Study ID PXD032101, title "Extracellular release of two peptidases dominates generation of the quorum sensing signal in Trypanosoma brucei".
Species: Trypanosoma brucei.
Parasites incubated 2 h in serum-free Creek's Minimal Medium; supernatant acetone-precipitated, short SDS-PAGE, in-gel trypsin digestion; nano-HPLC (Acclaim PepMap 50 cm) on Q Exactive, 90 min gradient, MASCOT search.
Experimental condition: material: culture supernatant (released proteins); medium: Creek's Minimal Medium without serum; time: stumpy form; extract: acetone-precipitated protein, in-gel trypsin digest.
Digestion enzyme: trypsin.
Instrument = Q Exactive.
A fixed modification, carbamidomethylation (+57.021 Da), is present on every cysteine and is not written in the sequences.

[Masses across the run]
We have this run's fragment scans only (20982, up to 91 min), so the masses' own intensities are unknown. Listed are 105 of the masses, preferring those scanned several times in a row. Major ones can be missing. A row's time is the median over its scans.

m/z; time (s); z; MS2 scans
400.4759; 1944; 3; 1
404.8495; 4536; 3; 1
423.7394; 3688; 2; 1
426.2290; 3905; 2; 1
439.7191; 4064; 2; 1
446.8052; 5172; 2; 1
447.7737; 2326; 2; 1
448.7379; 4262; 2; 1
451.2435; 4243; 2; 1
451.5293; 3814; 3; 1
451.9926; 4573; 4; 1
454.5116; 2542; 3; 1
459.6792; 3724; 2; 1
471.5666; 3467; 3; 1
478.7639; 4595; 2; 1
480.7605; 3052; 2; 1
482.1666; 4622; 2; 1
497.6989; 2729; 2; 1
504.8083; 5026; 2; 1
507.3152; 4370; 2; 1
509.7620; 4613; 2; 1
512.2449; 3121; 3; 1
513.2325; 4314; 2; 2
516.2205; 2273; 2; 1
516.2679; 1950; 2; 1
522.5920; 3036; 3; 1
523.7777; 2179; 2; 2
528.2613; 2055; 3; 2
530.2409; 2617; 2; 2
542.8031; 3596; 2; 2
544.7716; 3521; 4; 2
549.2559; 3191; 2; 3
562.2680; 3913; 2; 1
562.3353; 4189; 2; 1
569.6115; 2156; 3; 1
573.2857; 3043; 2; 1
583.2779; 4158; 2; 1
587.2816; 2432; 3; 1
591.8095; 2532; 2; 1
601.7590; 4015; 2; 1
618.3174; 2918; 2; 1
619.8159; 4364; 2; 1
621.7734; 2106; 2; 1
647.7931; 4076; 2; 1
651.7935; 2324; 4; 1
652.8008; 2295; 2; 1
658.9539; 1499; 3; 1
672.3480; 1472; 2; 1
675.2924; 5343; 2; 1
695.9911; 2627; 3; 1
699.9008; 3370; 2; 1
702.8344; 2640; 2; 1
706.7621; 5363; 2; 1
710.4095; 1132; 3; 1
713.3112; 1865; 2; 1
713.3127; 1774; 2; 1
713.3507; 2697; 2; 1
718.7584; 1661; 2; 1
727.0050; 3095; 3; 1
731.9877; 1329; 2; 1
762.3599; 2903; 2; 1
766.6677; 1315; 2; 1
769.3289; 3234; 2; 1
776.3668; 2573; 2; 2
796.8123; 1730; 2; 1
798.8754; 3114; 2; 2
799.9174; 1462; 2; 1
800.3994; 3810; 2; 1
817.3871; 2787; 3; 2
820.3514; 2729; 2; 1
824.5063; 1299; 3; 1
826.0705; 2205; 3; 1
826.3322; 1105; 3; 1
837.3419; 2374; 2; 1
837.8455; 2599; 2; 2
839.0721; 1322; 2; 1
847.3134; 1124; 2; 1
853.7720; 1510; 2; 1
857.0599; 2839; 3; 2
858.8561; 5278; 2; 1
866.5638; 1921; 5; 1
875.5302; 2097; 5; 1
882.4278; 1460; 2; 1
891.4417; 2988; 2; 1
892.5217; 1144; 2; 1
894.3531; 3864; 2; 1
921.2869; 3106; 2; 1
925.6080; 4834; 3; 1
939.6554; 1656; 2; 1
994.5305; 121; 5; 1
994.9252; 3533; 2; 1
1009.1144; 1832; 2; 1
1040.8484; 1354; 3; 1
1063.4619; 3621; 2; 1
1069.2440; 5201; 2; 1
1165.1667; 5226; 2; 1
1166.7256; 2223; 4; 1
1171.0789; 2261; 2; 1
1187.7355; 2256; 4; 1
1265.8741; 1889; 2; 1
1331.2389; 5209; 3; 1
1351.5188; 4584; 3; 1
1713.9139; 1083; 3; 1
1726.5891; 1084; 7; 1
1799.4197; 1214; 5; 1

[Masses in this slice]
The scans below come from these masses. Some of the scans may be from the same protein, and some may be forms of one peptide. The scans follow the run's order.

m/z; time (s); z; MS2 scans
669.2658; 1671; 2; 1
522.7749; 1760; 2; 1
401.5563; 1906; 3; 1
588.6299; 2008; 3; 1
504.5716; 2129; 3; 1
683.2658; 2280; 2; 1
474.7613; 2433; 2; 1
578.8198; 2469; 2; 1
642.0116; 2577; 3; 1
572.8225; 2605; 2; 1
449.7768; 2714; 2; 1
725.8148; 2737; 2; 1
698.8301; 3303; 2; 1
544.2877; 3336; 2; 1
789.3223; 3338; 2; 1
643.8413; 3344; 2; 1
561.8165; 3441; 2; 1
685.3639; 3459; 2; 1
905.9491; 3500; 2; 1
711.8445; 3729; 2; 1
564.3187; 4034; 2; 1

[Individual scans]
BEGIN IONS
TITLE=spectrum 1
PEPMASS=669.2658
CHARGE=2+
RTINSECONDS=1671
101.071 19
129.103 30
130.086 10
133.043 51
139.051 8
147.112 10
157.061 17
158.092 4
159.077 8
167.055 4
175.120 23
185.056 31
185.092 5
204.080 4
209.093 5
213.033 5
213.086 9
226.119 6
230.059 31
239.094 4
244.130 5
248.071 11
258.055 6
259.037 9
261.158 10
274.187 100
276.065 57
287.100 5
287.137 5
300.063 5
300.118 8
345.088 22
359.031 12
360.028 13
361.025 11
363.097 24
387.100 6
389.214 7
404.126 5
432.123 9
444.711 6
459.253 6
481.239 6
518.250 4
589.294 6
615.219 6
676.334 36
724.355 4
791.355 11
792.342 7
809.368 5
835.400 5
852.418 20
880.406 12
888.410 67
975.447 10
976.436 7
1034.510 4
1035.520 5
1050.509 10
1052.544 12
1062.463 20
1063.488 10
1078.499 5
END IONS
Top candidate: CDSSPDSAEDVR [99%]
From: Alpha-2-HS-glycoprotein (AHSG, P12763, Bos taurus), a common contaminant
Labelled peaks: 133.043: a_1; 158.092: y_1-17; 159.077: int SA; 175.120: y_1; 185.092: int SP; 213.086: int PD; 248.071: a_2; 258.055: b_2-18; 274.187: y_2; 276.065: b_2; 300.118: int SPD; 345.088: b_3-18; 363.097: b_3; 389.214: y_3; 432.123: b_4-18; 444.711: y_8^2; 518.250: y_4; 589.294: y_5; 676.334: y_6; 791.355: y_7; 888.410: y_8; 975.447: y_9; 1062.463: y_10

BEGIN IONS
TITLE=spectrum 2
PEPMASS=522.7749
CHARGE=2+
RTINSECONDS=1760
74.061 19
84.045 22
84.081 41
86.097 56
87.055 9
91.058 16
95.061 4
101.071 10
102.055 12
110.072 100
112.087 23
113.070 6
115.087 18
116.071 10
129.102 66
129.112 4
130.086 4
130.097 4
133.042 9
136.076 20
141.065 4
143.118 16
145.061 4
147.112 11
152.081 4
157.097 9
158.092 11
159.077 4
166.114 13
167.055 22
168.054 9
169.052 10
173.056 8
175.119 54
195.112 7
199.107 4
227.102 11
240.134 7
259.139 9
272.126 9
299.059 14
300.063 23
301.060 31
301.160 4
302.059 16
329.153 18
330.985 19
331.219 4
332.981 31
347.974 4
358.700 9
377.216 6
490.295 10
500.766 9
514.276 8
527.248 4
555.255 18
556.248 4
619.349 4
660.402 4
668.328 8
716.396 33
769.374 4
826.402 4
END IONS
Top candidate: [+27.9949]-GSRPEITTR [70%]
From: Ribosomal protein S19, putative (Tb04.29M18.160, Q583K7), if the peptide is right
Labelled peaks: 74.061: T immonium; 84.045: E-18 immonium; 86.097: L/I immonium; 102.055: E immonium; 112.087: R-17 immonium; 145.061: a_2; 158.092: y_1-17; 173.056: b_2; 175.119: y_1; 259.139: y_2-17; 301.160: a_3; 329.153: b_3; 358.700: y_6^2; 377.216: y_3; 490.295: y_4; 555.255: b_5; 619.349: y_5; 668.328: b_6; 716.396: y_6; 769.374: b_7

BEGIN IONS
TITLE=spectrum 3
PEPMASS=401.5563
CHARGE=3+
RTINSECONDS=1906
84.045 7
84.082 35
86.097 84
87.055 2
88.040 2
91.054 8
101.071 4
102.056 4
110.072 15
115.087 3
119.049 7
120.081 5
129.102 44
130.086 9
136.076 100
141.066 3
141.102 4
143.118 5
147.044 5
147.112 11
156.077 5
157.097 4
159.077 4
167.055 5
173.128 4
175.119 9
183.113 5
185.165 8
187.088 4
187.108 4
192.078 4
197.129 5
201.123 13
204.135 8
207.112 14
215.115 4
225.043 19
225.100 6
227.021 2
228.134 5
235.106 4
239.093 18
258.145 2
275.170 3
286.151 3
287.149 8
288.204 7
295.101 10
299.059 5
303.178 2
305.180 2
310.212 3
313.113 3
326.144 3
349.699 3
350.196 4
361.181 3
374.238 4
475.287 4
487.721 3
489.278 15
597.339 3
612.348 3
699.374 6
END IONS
Top candidate: YAGVISHTVGAK [99%]
From: 60S ribosomal protein L32, putative (Tb10.100.0155, Q38CL1)
Labelled peaks: 84.082: K-17 immonium; 86.097: L/I immonium; 110.072: H immonium; 129.102: y_1-18; 130.086: y_1-17; 136.076: Y immonium; 147.112: y_1; 157.097: int GV; 201.123: y_2-17; 207.112: a_2; 228.134: int AGV; 235.106: b_2; 258.145: y_3-17; 275.170: y_3; 326.144: int SHT; 350.196: y_7^2; 374.238: y_4; 475.287: y_5; 612.348: y_6; 699.374: y_7

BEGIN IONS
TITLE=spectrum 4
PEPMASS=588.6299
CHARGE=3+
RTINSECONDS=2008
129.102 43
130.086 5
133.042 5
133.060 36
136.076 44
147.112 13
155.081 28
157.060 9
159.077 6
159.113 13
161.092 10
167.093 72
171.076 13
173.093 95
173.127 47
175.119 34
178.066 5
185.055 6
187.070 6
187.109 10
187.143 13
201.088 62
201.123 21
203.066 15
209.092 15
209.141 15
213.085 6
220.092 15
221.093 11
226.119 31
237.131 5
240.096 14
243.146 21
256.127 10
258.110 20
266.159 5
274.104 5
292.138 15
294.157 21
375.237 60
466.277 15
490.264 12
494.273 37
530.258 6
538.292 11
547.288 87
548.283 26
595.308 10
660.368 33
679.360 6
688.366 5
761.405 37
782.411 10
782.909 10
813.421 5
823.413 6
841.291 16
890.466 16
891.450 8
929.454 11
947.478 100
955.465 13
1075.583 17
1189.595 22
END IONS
Top candidate: AETSSVNKGETLGDTVR [99%]
From: aspartate carbamoyltransferase (Tb05.6E7.770, Q57U84)
Labelled peaks: 159.113: int SV-28; 173.093: a_2; 173.127: int TV-28; 175.119: y_1; 187.109: int SV; 201.088: b_2; 201.123: int TV; 243.146: int NK; 274.104: int GDT; 375.237: y_3; 490.264: y_4; 530.258: y_5-17; 538.292: y_10^2; 547.288: y_5; 595.308: y_11^2; 660.368: y_6; 679.360: y_13-18^2; 688.366: y_13^2; 761.405: y_7; 782.411: y_15^2; 782.909: y_15^2 iso1; 890.466: y_8; 929.454: y_9-18; 947.478: y_9; 1075.583: y_10; 1189.595: y_11

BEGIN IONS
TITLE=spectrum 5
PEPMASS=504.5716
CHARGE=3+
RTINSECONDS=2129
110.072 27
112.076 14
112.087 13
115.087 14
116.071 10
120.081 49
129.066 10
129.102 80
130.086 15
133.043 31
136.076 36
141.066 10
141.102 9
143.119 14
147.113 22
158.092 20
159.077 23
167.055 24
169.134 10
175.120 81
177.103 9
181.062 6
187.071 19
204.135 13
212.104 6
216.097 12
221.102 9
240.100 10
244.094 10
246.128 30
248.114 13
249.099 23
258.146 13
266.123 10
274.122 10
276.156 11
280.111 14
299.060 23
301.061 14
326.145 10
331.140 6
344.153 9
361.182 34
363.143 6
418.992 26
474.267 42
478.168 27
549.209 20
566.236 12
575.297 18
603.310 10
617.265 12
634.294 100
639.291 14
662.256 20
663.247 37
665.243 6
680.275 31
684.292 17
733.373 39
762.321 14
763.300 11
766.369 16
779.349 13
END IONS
Top candidate: QHNDANVVCLGER [99%]
From: Ribose 5-phosphate isomerase, putative (Tb11.01.0700, Q384D1)
Labelled peaks: 110.072: H immonium; 112.087: R-17 immonium; 133.043: C(cam) immonium; 158.092: y_1-17; 159.077: int DA-28; 175.120: y_1; 187.071: int DA; 246.128: int CL-28; 248.114: b_2-18; 249.099: b_2-17; 266.123: b_2; 274.122: int CL; 344.153: y_3-17; 361.182: y_3; 363.143: b_3-17; 474.267: y_4; 478.168: b_4-17; 549.209: b_5-17; 566.236: b_5; 617.265: y_5-17; 634.294: y_5; 662.256: b_6-18; 663.247: b_6-17; 680.275: b_6; 733.373: y_6; 762.321: b_7-17; 779.349: b_7

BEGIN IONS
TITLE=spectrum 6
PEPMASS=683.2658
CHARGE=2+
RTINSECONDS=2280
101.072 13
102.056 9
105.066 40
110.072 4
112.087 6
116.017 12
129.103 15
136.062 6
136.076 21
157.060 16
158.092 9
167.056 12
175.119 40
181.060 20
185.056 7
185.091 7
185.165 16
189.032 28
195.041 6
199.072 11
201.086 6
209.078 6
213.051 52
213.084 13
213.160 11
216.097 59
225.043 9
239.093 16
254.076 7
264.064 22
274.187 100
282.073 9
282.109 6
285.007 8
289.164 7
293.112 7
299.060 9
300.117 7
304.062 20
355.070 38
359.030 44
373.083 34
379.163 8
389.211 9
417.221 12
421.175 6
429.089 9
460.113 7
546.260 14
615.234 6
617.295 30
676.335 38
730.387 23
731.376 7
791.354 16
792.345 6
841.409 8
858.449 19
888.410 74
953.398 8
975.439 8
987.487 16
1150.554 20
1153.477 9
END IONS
Relative to scan 1, this peptide measures about 28.00 Da heavier. Recurring here: scan 1's y_1, y_2, y_3, y_6, y_7, y_8 and y_9. Moved by the same mass: that scan's b_2 to 304.062.
Top candidate: [+27.9949]-CDSSPDSAEDVR [90%]
From: Alpha-2-HS-glycoprotein (AHSG, P12763, Bos taurus), a common contaminant
Labelled peaks: 102.056: E immonium; 112.087: R-17 immonium; 158.092: y_1-17; 175.119: y_1; 189.032: b_1; 274.187: y_2; 282.109: int SPD-18; 300.117: int SPD; 304.062: b_2; 373.083: b_3-18; 389.211: y_3; 460.113: b_4-18; 676.335: y_6; 791.354: y_7; 888.410: y_8; 975.439: y_9

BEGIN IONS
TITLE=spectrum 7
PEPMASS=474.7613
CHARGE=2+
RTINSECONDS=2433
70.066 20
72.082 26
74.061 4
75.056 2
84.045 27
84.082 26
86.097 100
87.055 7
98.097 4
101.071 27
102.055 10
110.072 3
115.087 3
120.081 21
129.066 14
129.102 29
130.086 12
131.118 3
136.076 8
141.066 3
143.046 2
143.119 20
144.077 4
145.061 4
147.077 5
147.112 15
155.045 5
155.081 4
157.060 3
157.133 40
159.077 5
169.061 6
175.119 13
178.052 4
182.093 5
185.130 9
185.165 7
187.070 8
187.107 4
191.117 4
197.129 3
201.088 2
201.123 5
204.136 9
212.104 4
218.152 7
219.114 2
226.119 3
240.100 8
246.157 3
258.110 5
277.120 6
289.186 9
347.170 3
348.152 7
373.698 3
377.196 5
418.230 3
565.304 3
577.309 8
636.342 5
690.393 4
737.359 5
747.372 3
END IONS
Top candidate: ALQAFEAAK [99%]
From: aspartate carbamoyltransferase (Tb05.6E7.770, Q57U84)
Labelled peaks: 84.045: E-18 immonium; 84.082: K-17 immonium; 86.097: L/I immonium; 101.071: Q immonium; 102.055: E immonium; 120.081: F immonium; 129.102: y_1-18; 130.086: y_1-17; 147.112: y_1; 157.133: a_2; 185.130: b_2; 201.123: y_2-17; 218.152: y_2; 289.186: y_3; 373.698: y_7-18^2; 418.230: y_4; 565.304: y_5; 636.342: y_6; 747.372: y_7-17

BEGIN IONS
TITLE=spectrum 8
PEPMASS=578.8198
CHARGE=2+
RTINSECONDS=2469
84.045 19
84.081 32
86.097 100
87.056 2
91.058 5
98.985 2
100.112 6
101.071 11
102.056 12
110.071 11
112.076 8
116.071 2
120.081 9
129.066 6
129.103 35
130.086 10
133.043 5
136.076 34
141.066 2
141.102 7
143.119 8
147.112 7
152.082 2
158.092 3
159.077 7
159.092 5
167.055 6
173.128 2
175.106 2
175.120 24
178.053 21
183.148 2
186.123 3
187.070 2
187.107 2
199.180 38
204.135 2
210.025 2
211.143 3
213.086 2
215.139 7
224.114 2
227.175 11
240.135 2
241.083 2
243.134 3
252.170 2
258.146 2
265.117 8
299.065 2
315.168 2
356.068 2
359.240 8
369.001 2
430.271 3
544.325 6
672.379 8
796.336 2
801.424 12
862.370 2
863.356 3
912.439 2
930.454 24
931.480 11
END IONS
Top candidate: LLEEQNAAIR [99%]
From: leucine--tRNA ligase (Tb11.02.1210, Q386D9)
Labelled peaks: 84.045: E-18 immonium; 86.097: L/I immonium; 87.056: N immonium; 101.071: Q immonium; 102.056: E immonium; 158.092: y_1-17; 175.120: y_1; 199.180: a_2; 215.139: int LE-28; 227.175: b_2; 243.134: int LE; 359.240: y_3; 430.271: y_4; 544.325: y_5; 672.379: y_6; 801.424: y_7; 912.439: y_8-18; 930.454: y_8

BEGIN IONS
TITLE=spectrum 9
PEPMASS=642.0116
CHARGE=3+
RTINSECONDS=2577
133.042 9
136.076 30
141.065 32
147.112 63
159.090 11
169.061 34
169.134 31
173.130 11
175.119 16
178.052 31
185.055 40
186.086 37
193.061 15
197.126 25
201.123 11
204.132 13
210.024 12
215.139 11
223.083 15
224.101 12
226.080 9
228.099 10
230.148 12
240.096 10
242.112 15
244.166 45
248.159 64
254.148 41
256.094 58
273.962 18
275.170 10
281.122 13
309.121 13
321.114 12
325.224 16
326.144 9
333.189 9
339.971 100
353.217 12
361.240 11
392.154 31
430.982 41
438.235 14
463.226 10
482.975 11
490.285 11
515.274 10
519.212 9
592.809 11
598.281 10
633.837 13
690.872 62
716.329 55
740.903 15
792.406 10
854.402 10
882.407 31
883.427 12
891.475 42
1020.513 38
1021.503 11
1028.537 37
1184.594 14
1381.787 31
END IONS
Top candidate: ANGTTVPVGVHTSNVEITK [99%]
From: 60S ribosomal protein L26, putative (Tb08.11J15.540, Q57YL9)
Labelled peaks: 147.112: y_1; 169.061: b_2-17; 186.086: b_2; 226.080: b_3-17; 230.148: y_2-18; 248.159: y_2; 254.148: int PVG; 326.144: b_4-18; 353.217: int VPVG; 361.240: y_3; 490.285: y_4; 592.809: y_11^2; 633.837: y_12-17^2; 690.872: y_13^2; 891.475: y_8; 1028.537: y_9

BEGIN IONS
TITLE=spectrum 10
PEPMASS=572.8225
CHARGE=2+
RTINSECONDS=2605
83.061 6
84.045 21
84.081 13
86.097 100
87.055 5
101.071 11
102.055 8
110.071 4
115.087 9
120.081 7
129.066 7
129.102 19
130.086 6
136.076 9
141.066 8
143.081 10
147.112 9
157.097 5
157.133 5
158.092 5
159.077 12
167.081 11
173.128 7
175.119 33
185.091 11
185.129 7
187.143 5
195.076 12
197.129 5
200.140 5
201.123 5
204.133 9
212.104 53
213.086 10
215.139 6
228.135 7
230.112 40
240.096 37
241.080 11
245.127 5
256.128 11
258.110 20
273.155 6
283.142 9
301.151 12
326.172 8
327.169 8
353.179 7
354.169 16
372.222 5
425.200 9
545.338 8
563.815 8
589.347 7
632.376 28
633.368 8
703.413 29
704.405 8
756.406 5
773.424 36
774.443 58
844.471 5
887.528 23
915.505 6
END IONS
Top candidate: QEIAASGVTIR [90%]
From: aspartate carbamoyltransferase (Tb05.6E7.770, Q57U84)
Labelled peaks: 84.045: E-18 immonium; 86.097: L/I immonium; 101.071: a_1; 102.055: E immonium; 115.087: int AA-28; 129.102: int GV-28; 141.066: int AS-18; 143.081: int AA; 157.097: int GV; 157.133: int IA-28; 158.092: y_1-17; 159.077: int AS; 173.128: int VT-28; 175.119: y_1; 185.129: int IA; 187.143: int TI-28; 197.129: int TI-18; 201.123: int VT; 215.139: int TI; 230.112: a_2; 240.096: b_2-18; 241.080: b_2-17; 258.110: b_2; 353.179: b_3-18; 354.169: b_3-17; 372.222: y_3-17; 425.200: b_4-17; 545.338: y_5; 563.815: precursor-18^2; 632.376: y_6; 703.413: y_7; 774.443: y_8; 887.528: y_9

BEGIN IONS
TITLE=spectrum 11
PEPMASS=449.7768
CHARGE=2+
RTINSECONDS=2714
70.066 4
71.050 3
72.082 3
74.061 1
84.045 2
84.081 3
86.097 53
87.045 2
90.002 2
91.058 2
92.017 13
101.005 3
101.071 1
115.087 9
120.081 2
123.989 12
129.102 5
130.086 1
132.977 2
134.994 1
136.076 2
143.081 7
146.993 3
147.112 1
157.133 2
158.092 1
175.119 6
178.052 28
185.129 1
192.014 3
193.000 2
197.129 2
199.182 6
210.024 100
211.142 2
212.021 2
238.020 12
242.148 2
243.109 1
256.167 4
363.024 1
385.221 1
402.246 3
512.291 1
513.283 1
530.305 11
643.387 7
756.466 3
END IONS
Top candidate: AALIQNLR [98%]
From: Proteasome activator protein PA26 (Tb10.70.3660, Q38BM8)
Labelled peaks: 84.045: Q-17 immonium; 86.097: L/I immonium; 101.071: Q immonium; 115.087: a_2; 143.081: b_2; 158.092: y_1-17; 175.119: y_1; 256.167: b_3; 385.221: y_3-17; 402.246: y_3; 512.291: y_4-18; 513.283: y_4-17; 530.305: y_4; 643.387: y_5; 756.466: y_6

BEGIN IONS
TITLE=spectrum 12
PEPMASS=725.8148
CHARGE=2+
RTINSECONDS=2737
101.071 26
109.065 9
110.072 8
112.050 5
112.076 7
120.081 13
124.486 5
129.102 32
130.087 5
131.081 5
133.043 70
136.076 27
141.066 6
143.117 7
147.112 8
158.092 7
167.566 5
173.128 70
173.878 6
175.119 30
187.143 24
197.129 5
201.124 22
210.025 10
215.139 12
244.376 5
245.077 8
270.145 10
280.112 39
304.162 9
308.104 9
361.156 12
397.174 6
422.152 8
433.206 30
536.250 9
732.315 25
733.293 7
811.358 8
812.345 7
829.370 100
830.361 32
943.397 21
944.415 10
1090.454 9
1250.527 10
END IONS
Top candidate: TVCFNPPSDEER [99%]
From: Aminopeptidase P1, putative (Tb03.30P12.1110, Q57ZA2)
Labelled peaks: 120.081: F immonium; 133.043: C(cam) immonium; 158.092: y_1-17; 173.128: a_2; 175.119: y_1; 201.124: b_2; 245.077: int DE; 304.162: y_2; 361.156: b_3; 397.174: int PPSD; 422.152: int CFN; 433.206: y_3; 732.315: y_6; 811.358: y_7-18; 812.345: y_7-17; 829.370: y_7; 943.397: y_8; 1250.527: y_10

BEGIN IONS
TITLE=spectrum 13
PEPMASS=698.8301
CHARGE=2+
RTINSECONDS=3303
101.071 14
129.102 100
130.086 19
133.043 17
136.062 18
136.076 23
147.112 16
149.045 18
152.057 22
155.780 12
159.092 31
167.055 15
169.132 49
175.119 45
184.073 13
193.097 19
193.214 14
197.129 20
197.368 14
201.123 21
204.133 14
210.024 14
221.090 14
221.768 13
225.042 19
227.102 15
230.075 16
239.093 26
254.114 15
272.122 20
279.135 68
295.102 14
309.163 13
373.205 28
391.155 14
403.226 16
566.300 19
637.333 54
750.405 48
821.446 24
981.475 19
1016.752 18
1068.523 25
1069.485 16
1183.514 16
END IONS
Top candidate: VNDSCALAYVER [99%]
From: Aminopeptidase P1, putative (Tb03.30P12.1110, Q57ZA2)
Labelled peaks: 133.043: C(cam) immonium; 136.076: Y immonium; 175.119: y_1; 403.226: y_3; 566.300: y_4; 637.333: y_5; 750.405: y_6; 821.446: y_7; 981.475: y_8; 1068.523: y_9

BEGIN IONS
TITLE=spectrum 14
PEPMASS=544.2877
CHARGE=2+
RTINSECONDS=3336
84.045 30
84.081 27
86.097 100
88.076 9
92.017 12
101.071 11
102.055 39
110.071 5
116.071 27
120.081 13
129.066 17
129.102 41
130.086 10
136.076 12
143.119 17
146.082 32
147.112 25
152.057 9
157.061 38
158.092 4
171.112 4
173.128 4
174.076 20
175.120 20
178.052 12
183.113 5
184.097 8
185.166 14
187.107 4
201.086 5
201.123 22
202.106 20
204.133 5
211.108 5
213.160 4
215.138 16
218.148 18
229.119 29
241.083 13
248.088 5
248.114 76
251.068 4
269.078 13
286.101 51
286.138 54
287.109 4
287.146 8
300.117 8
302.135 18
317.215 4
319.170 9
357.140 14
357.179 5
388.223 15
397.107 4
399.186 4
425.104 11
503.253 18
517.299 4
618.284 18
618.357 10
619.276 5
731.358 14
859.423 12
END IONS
Top candidate: [+27.9949]-QEAITEAVAK [90%]
From: aspartate carbamoyltransferase (Tb05.6E7.770, Q57U84)
Labelled peaks: 84.045: E-18 immonium; 84.081: K-17 immonium; 86.097: L/I immonium; 101.071: Q immonium; 102.055: E immonium; 129.066: a_1; 129.102: y_1-18; 130.086: y_1-17; 147.112: y_1; 157.061: b_1; 201.123: y_2-17; 218.148: y_2; 269.078: b_2-17; 286.101: b_2; 302.135: int TEA; 317.215: y_3; 357.140: b_3; 517.299: y_5; 618.357: y_6

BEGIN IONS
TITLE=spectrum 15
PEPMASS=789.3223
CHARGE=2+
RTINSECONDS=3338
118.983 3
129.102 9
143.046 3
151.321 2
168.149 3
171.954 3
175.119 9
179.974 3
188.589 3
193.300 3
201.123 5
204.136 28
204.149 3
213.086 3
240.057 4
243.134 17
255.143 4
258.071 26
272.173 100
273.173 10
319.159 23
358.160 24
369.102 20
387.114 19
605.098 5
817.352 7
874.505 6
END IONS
Top candidate: [+27.9949]-NDELCTSVDEDPR [85%]
From: aspartate carbamoyltransferase (Tb05.6E7.770, Q57U84)
Labelled peaks: 143.046: b_1; 175.119: y_1; 213.086: int DP; 240.057: b_2-18; 243.134: int EL; 255.143: y_2-17; 258.071: b_2; 272.173: y_2; 358.160: int DEL; 369.102: b_3-18; 387.114: b_3; 817.352: y_7

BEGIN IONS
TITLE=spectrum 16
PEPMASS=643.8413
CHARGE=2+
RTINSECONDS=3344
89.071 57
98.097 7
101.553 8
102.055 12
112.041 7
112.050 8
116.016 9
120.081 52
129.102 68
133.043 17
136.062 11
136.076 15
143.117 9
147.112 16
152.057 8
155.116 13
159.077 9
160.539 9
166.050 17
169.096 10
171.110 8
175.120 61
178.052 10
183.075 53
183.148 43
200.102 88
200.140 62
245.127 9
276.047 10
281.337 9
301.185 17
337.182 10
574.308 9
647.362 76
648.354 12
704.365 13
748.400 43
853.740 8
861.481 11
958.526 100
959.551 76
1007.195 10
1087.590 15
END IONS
Top candidate: AQEPITPFVER [99%]
From: Mitochondrial RNA binding complex 1 subunit (Tb03.30P12.70, Q57ZF2)
Labelled peaks: 102.055: E immonium; 120.081: F immonium; 175.120: y_1; 183.075: b_2-17; 200.102: b_2; 245.127: int PF; 647.362: y_5; 748.400: y_6; 861.481: y_7; 958.526: y_8; 1087.590: y_9

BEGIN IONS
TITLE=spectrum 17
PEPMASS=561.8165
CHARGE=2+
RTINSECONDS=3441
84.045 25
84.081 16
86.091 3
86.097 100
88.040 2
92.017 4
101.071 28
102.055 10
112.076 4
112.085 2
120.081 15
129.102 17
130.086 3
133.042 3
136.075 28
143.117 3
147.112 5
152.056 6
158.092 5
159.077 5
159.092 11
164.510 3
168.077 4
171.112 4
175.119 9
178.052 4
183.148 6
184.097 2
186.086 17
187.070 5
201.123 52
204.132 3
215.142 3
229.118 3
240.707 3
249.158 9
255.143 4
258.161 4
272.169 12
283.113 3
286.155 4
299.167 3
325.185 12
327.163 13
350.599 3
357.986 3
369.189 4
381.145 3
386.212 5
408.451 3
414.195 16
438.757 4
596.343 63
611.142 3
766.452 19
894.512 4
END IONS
Top candidate: DIQGIPINPR [99%]
From: Vacuolar proton pump subunit B (Tb11.01.3560, Q383B1)
Labelled peaks: 84.045: Q-17 immonium; 86.097: L/I immonium; 88.040: a_1; 101.071: Q immonium; 112.085: R-17 immonium; 143.117: int GI-28; 158.092: y_1-17; 171.112: int GI; 175.119: y_1; 186.086: int QG; 201.123: a_2; 229.118: b_2; 255.143: y_2-17; 272.169: y_2; 299.167: int IQG; 325.185: int PIN; 369.189: y_3-17; 386.212: y_3; 414.195: b_4; 596.343: y_5; 766.452: y_7; 894.512: y_8

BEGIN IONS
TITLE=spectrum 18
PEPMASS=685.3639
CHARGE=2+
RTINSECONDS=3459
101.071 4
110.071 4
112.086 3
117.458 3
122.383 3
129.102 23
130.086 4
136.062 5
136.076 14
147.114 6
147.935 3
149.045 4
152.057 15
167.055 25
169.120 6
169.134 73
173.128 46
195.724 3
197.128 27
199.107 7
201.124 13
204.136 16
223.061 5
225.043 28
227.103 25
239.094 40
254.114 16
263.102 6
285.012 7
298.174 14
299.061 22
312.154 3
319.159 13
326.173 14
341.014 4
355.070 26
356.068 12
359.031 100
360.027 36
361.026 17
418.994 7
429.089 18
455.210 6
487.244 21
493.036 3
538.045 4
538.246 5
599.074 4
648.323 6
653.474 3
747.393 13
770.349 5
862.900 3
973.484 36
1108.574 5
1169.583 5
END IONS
Top candidate: SLPVPEVETVDGK [99%]
From: Bloodstream-specific protein 2 (BS2, P12865)
Labelled peaks: 129.102: y_1-18; 130.086: y_1-17; 147.114: y_1; 173.128: a_2; 201.124: b_2; 204.136: y_2; 298.174: b_3; 319.159: y_3; 326.173: int VPE; 455.210: int PEVE; 487.244: y_9^2; 648.323: y_6; 747.393: y_7; 973.484: y_9; 1169.583: y_11

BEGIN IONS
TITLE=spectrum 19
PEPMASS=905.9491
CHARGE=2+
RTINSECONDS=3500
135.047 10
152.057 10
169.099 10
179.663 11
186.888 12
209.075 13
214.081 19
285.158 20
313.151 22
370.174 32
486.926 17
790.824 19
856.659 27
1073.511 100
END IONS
Top candidate: [+27.9949]-ANVGPAVTPASNAEEVTR [40%]
From: Bloodstream-specific protein 2 (BS2, P12865), if the peptide is right
Labelled peaks: 169.099: int PA; 214.081: b_2; 285.158: a_3; 313.151: b_3; 370.174: b_4; 1073.511: y_10

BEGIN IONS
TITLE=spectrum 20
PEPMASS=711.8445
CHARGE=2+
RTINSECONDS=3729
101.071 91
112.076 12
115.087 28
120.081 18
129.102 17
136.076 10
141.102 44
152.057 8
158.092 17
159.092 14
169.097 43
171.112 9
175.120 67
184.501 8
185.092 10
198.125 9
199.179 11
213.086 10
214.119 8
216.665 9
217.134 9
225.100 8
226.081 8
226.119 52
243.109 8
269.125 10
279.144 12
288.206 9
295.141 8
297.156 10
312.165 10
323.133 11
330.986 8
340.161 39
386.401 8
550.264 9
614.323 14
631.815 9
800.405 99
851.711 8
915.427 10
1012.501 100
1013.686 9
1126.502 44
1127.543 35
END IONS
Top candidate: APQNPDWYYIR [99%]
From: Ribosomal protein S19, putative (Tb04.29M18.160, Q583K7)
Labelled peaks: 101.071: Q immonium; 136.076: Y immonium; 141.102: a_2; 158.092: y_1-17; 159.092: W immonium; 169.097: b_2; 175.120: y_1; 185.092: int PD-28; 198.125: int PQ-28; 213.086: int PD; 226.119: int PQ; 243.109: int QN; 279.144: b_3-18; 288.206: y_2; 297.156: b_3; 340.161: int PQN; 614.323: y_4; 800.405: y_5; 915.427: y_6; 1012.501: y_7

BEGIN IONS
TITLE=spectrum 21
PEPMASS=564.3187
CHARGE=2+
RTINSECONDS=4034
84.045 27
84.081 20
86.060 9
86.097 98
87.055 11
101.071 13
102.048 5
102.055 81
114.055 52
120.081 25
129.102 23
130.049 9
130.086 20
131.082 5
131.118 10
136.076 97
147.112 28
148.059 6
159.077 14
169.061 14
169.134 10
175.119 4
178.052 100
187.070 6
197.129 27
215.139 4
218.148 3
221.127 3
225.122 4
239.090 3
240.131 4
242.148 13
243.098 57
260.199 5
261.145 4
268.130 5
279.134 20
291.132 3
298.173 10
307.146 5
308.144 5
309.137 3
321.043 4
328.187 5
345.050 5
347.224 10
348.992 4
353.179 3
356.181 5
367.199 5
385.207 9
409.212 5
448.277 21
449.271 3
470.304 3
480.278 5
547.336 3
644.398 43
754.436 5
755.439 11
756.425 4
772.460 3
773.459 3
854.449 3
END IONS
Top candidate: [+42.0106]-AELQPVTSLK [99%]
From: aspartate carbamoyltransferase (Tb05.6E7.770, Q57U84)
Labelled peaks: 84.045: E-18 immonium; 84.081: K-17 immonium; 86.060: a_1; 86.097: L/I immonium; 101.071: Q immonium; 102.055: E immonium; 114.055: b_1; 129.102: y_1-18; 130.086: y_1-17; 147.112: y_1; 243.098: b_2; 260.199: y_2; 328.187: a_3; 347.224: y_3; 356.181: b_3; 385.207: int PVTS; 448.277: y_4; 547.336: y_5; 644.398: y_6; 754.436: y_7-18; 755.439: y_7-17; 772.460: y_7

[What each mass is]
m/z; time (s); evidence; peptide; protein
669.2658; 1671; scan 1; CDSSPDSAEDVR; AHSG of Bos taurus, a contaminant
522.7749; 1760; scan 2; [+27.9949]-GSRPEITTR (uncertain); Tb04.29M18.160, if the peptide is right
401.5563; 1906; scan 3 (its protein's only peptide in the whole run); YAGVISHTVGAK; 60S ribosomal protein L32, putative (Q38CL1) (rests on one peptide)
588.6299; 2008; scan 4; AETSSVNKGETLGDTVR; Tb05.6E7.770
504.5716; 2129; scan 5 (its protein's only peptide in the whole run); QHNDANVVCLGER; Ribose 5-phosphate isomerase, putative (Q384D1) (rests on one peptide)
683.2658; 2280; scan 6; [+27.9949]-CDSSPDSAEDVR; AHSG of Bos taurus, a contaminant
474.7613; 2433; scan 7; ALQAFEAAK; Tb05.6E7.770
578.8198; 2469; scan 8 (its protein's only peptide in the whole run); LLEEQNAAIR; leucine--tRNA ligase (Q386D9) (rests on one peptide)
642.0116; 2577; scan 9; ANGTTVPVGVHTSNVEITK; Tb08.11J15.540
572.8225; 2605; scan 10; QEIAASGVTIR; Tb05.6E7.770
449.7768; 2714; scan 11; AALIQNLR; Proteasome activator protein PA26 (Q38BM8)
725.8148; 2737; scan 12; TVCFNPPSDEER; Aminopeptidase P1, putative (Q57ZA2)
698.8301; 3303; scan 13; VNDSCALAYVER; Aminopeptidase P1, putative (Q57ZA2)
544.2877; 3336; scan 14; [+27.9949]-QEAITEAVAK; Tb05.6E7.770
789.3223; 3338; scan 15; [+27.9949]-NDELCTSVDEDPR; Tb05.6E7.770
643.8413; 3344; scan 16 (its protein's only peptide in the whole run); AQEPITPFVER; Tb03.30P12.70 (rests on one peptide)
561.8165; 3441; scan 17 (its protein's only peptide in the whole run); DIQGIPINPR; Vacuolar proton pump subunit B (Q383B1) (rests on one peptide)
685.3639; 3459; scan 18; SLPVPEVETVDGK; BS2
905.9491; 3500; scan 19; [+27.9949]-ANVGPAVTPASNAEEVTR (only a guess); BS2, if the peptide is right
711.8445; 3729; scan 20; APQNPDWYYIR; Tb04.29M18.160
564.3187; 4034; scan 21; [+42.0106]-AELQPVTSLK; Tb05.6E7.770

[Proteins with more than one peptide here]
- Scans 4, 7, 10, 14, 15 and 21: 6 peptides of aspartate carbamoyltransferase (Tb05.6E7.770, Q57U84). These scans cover residues 2-11, 85-101, 117-126, 212-222, 258-266 and 292-304 of its 327 residues.
- Scans 12 and 13: 2 peptides of Aminopeptidase P1, putative (Tb03.30P12.1110, Q57ZA2). These scans cover residues 420-431 and 592-603 of its 615 residues.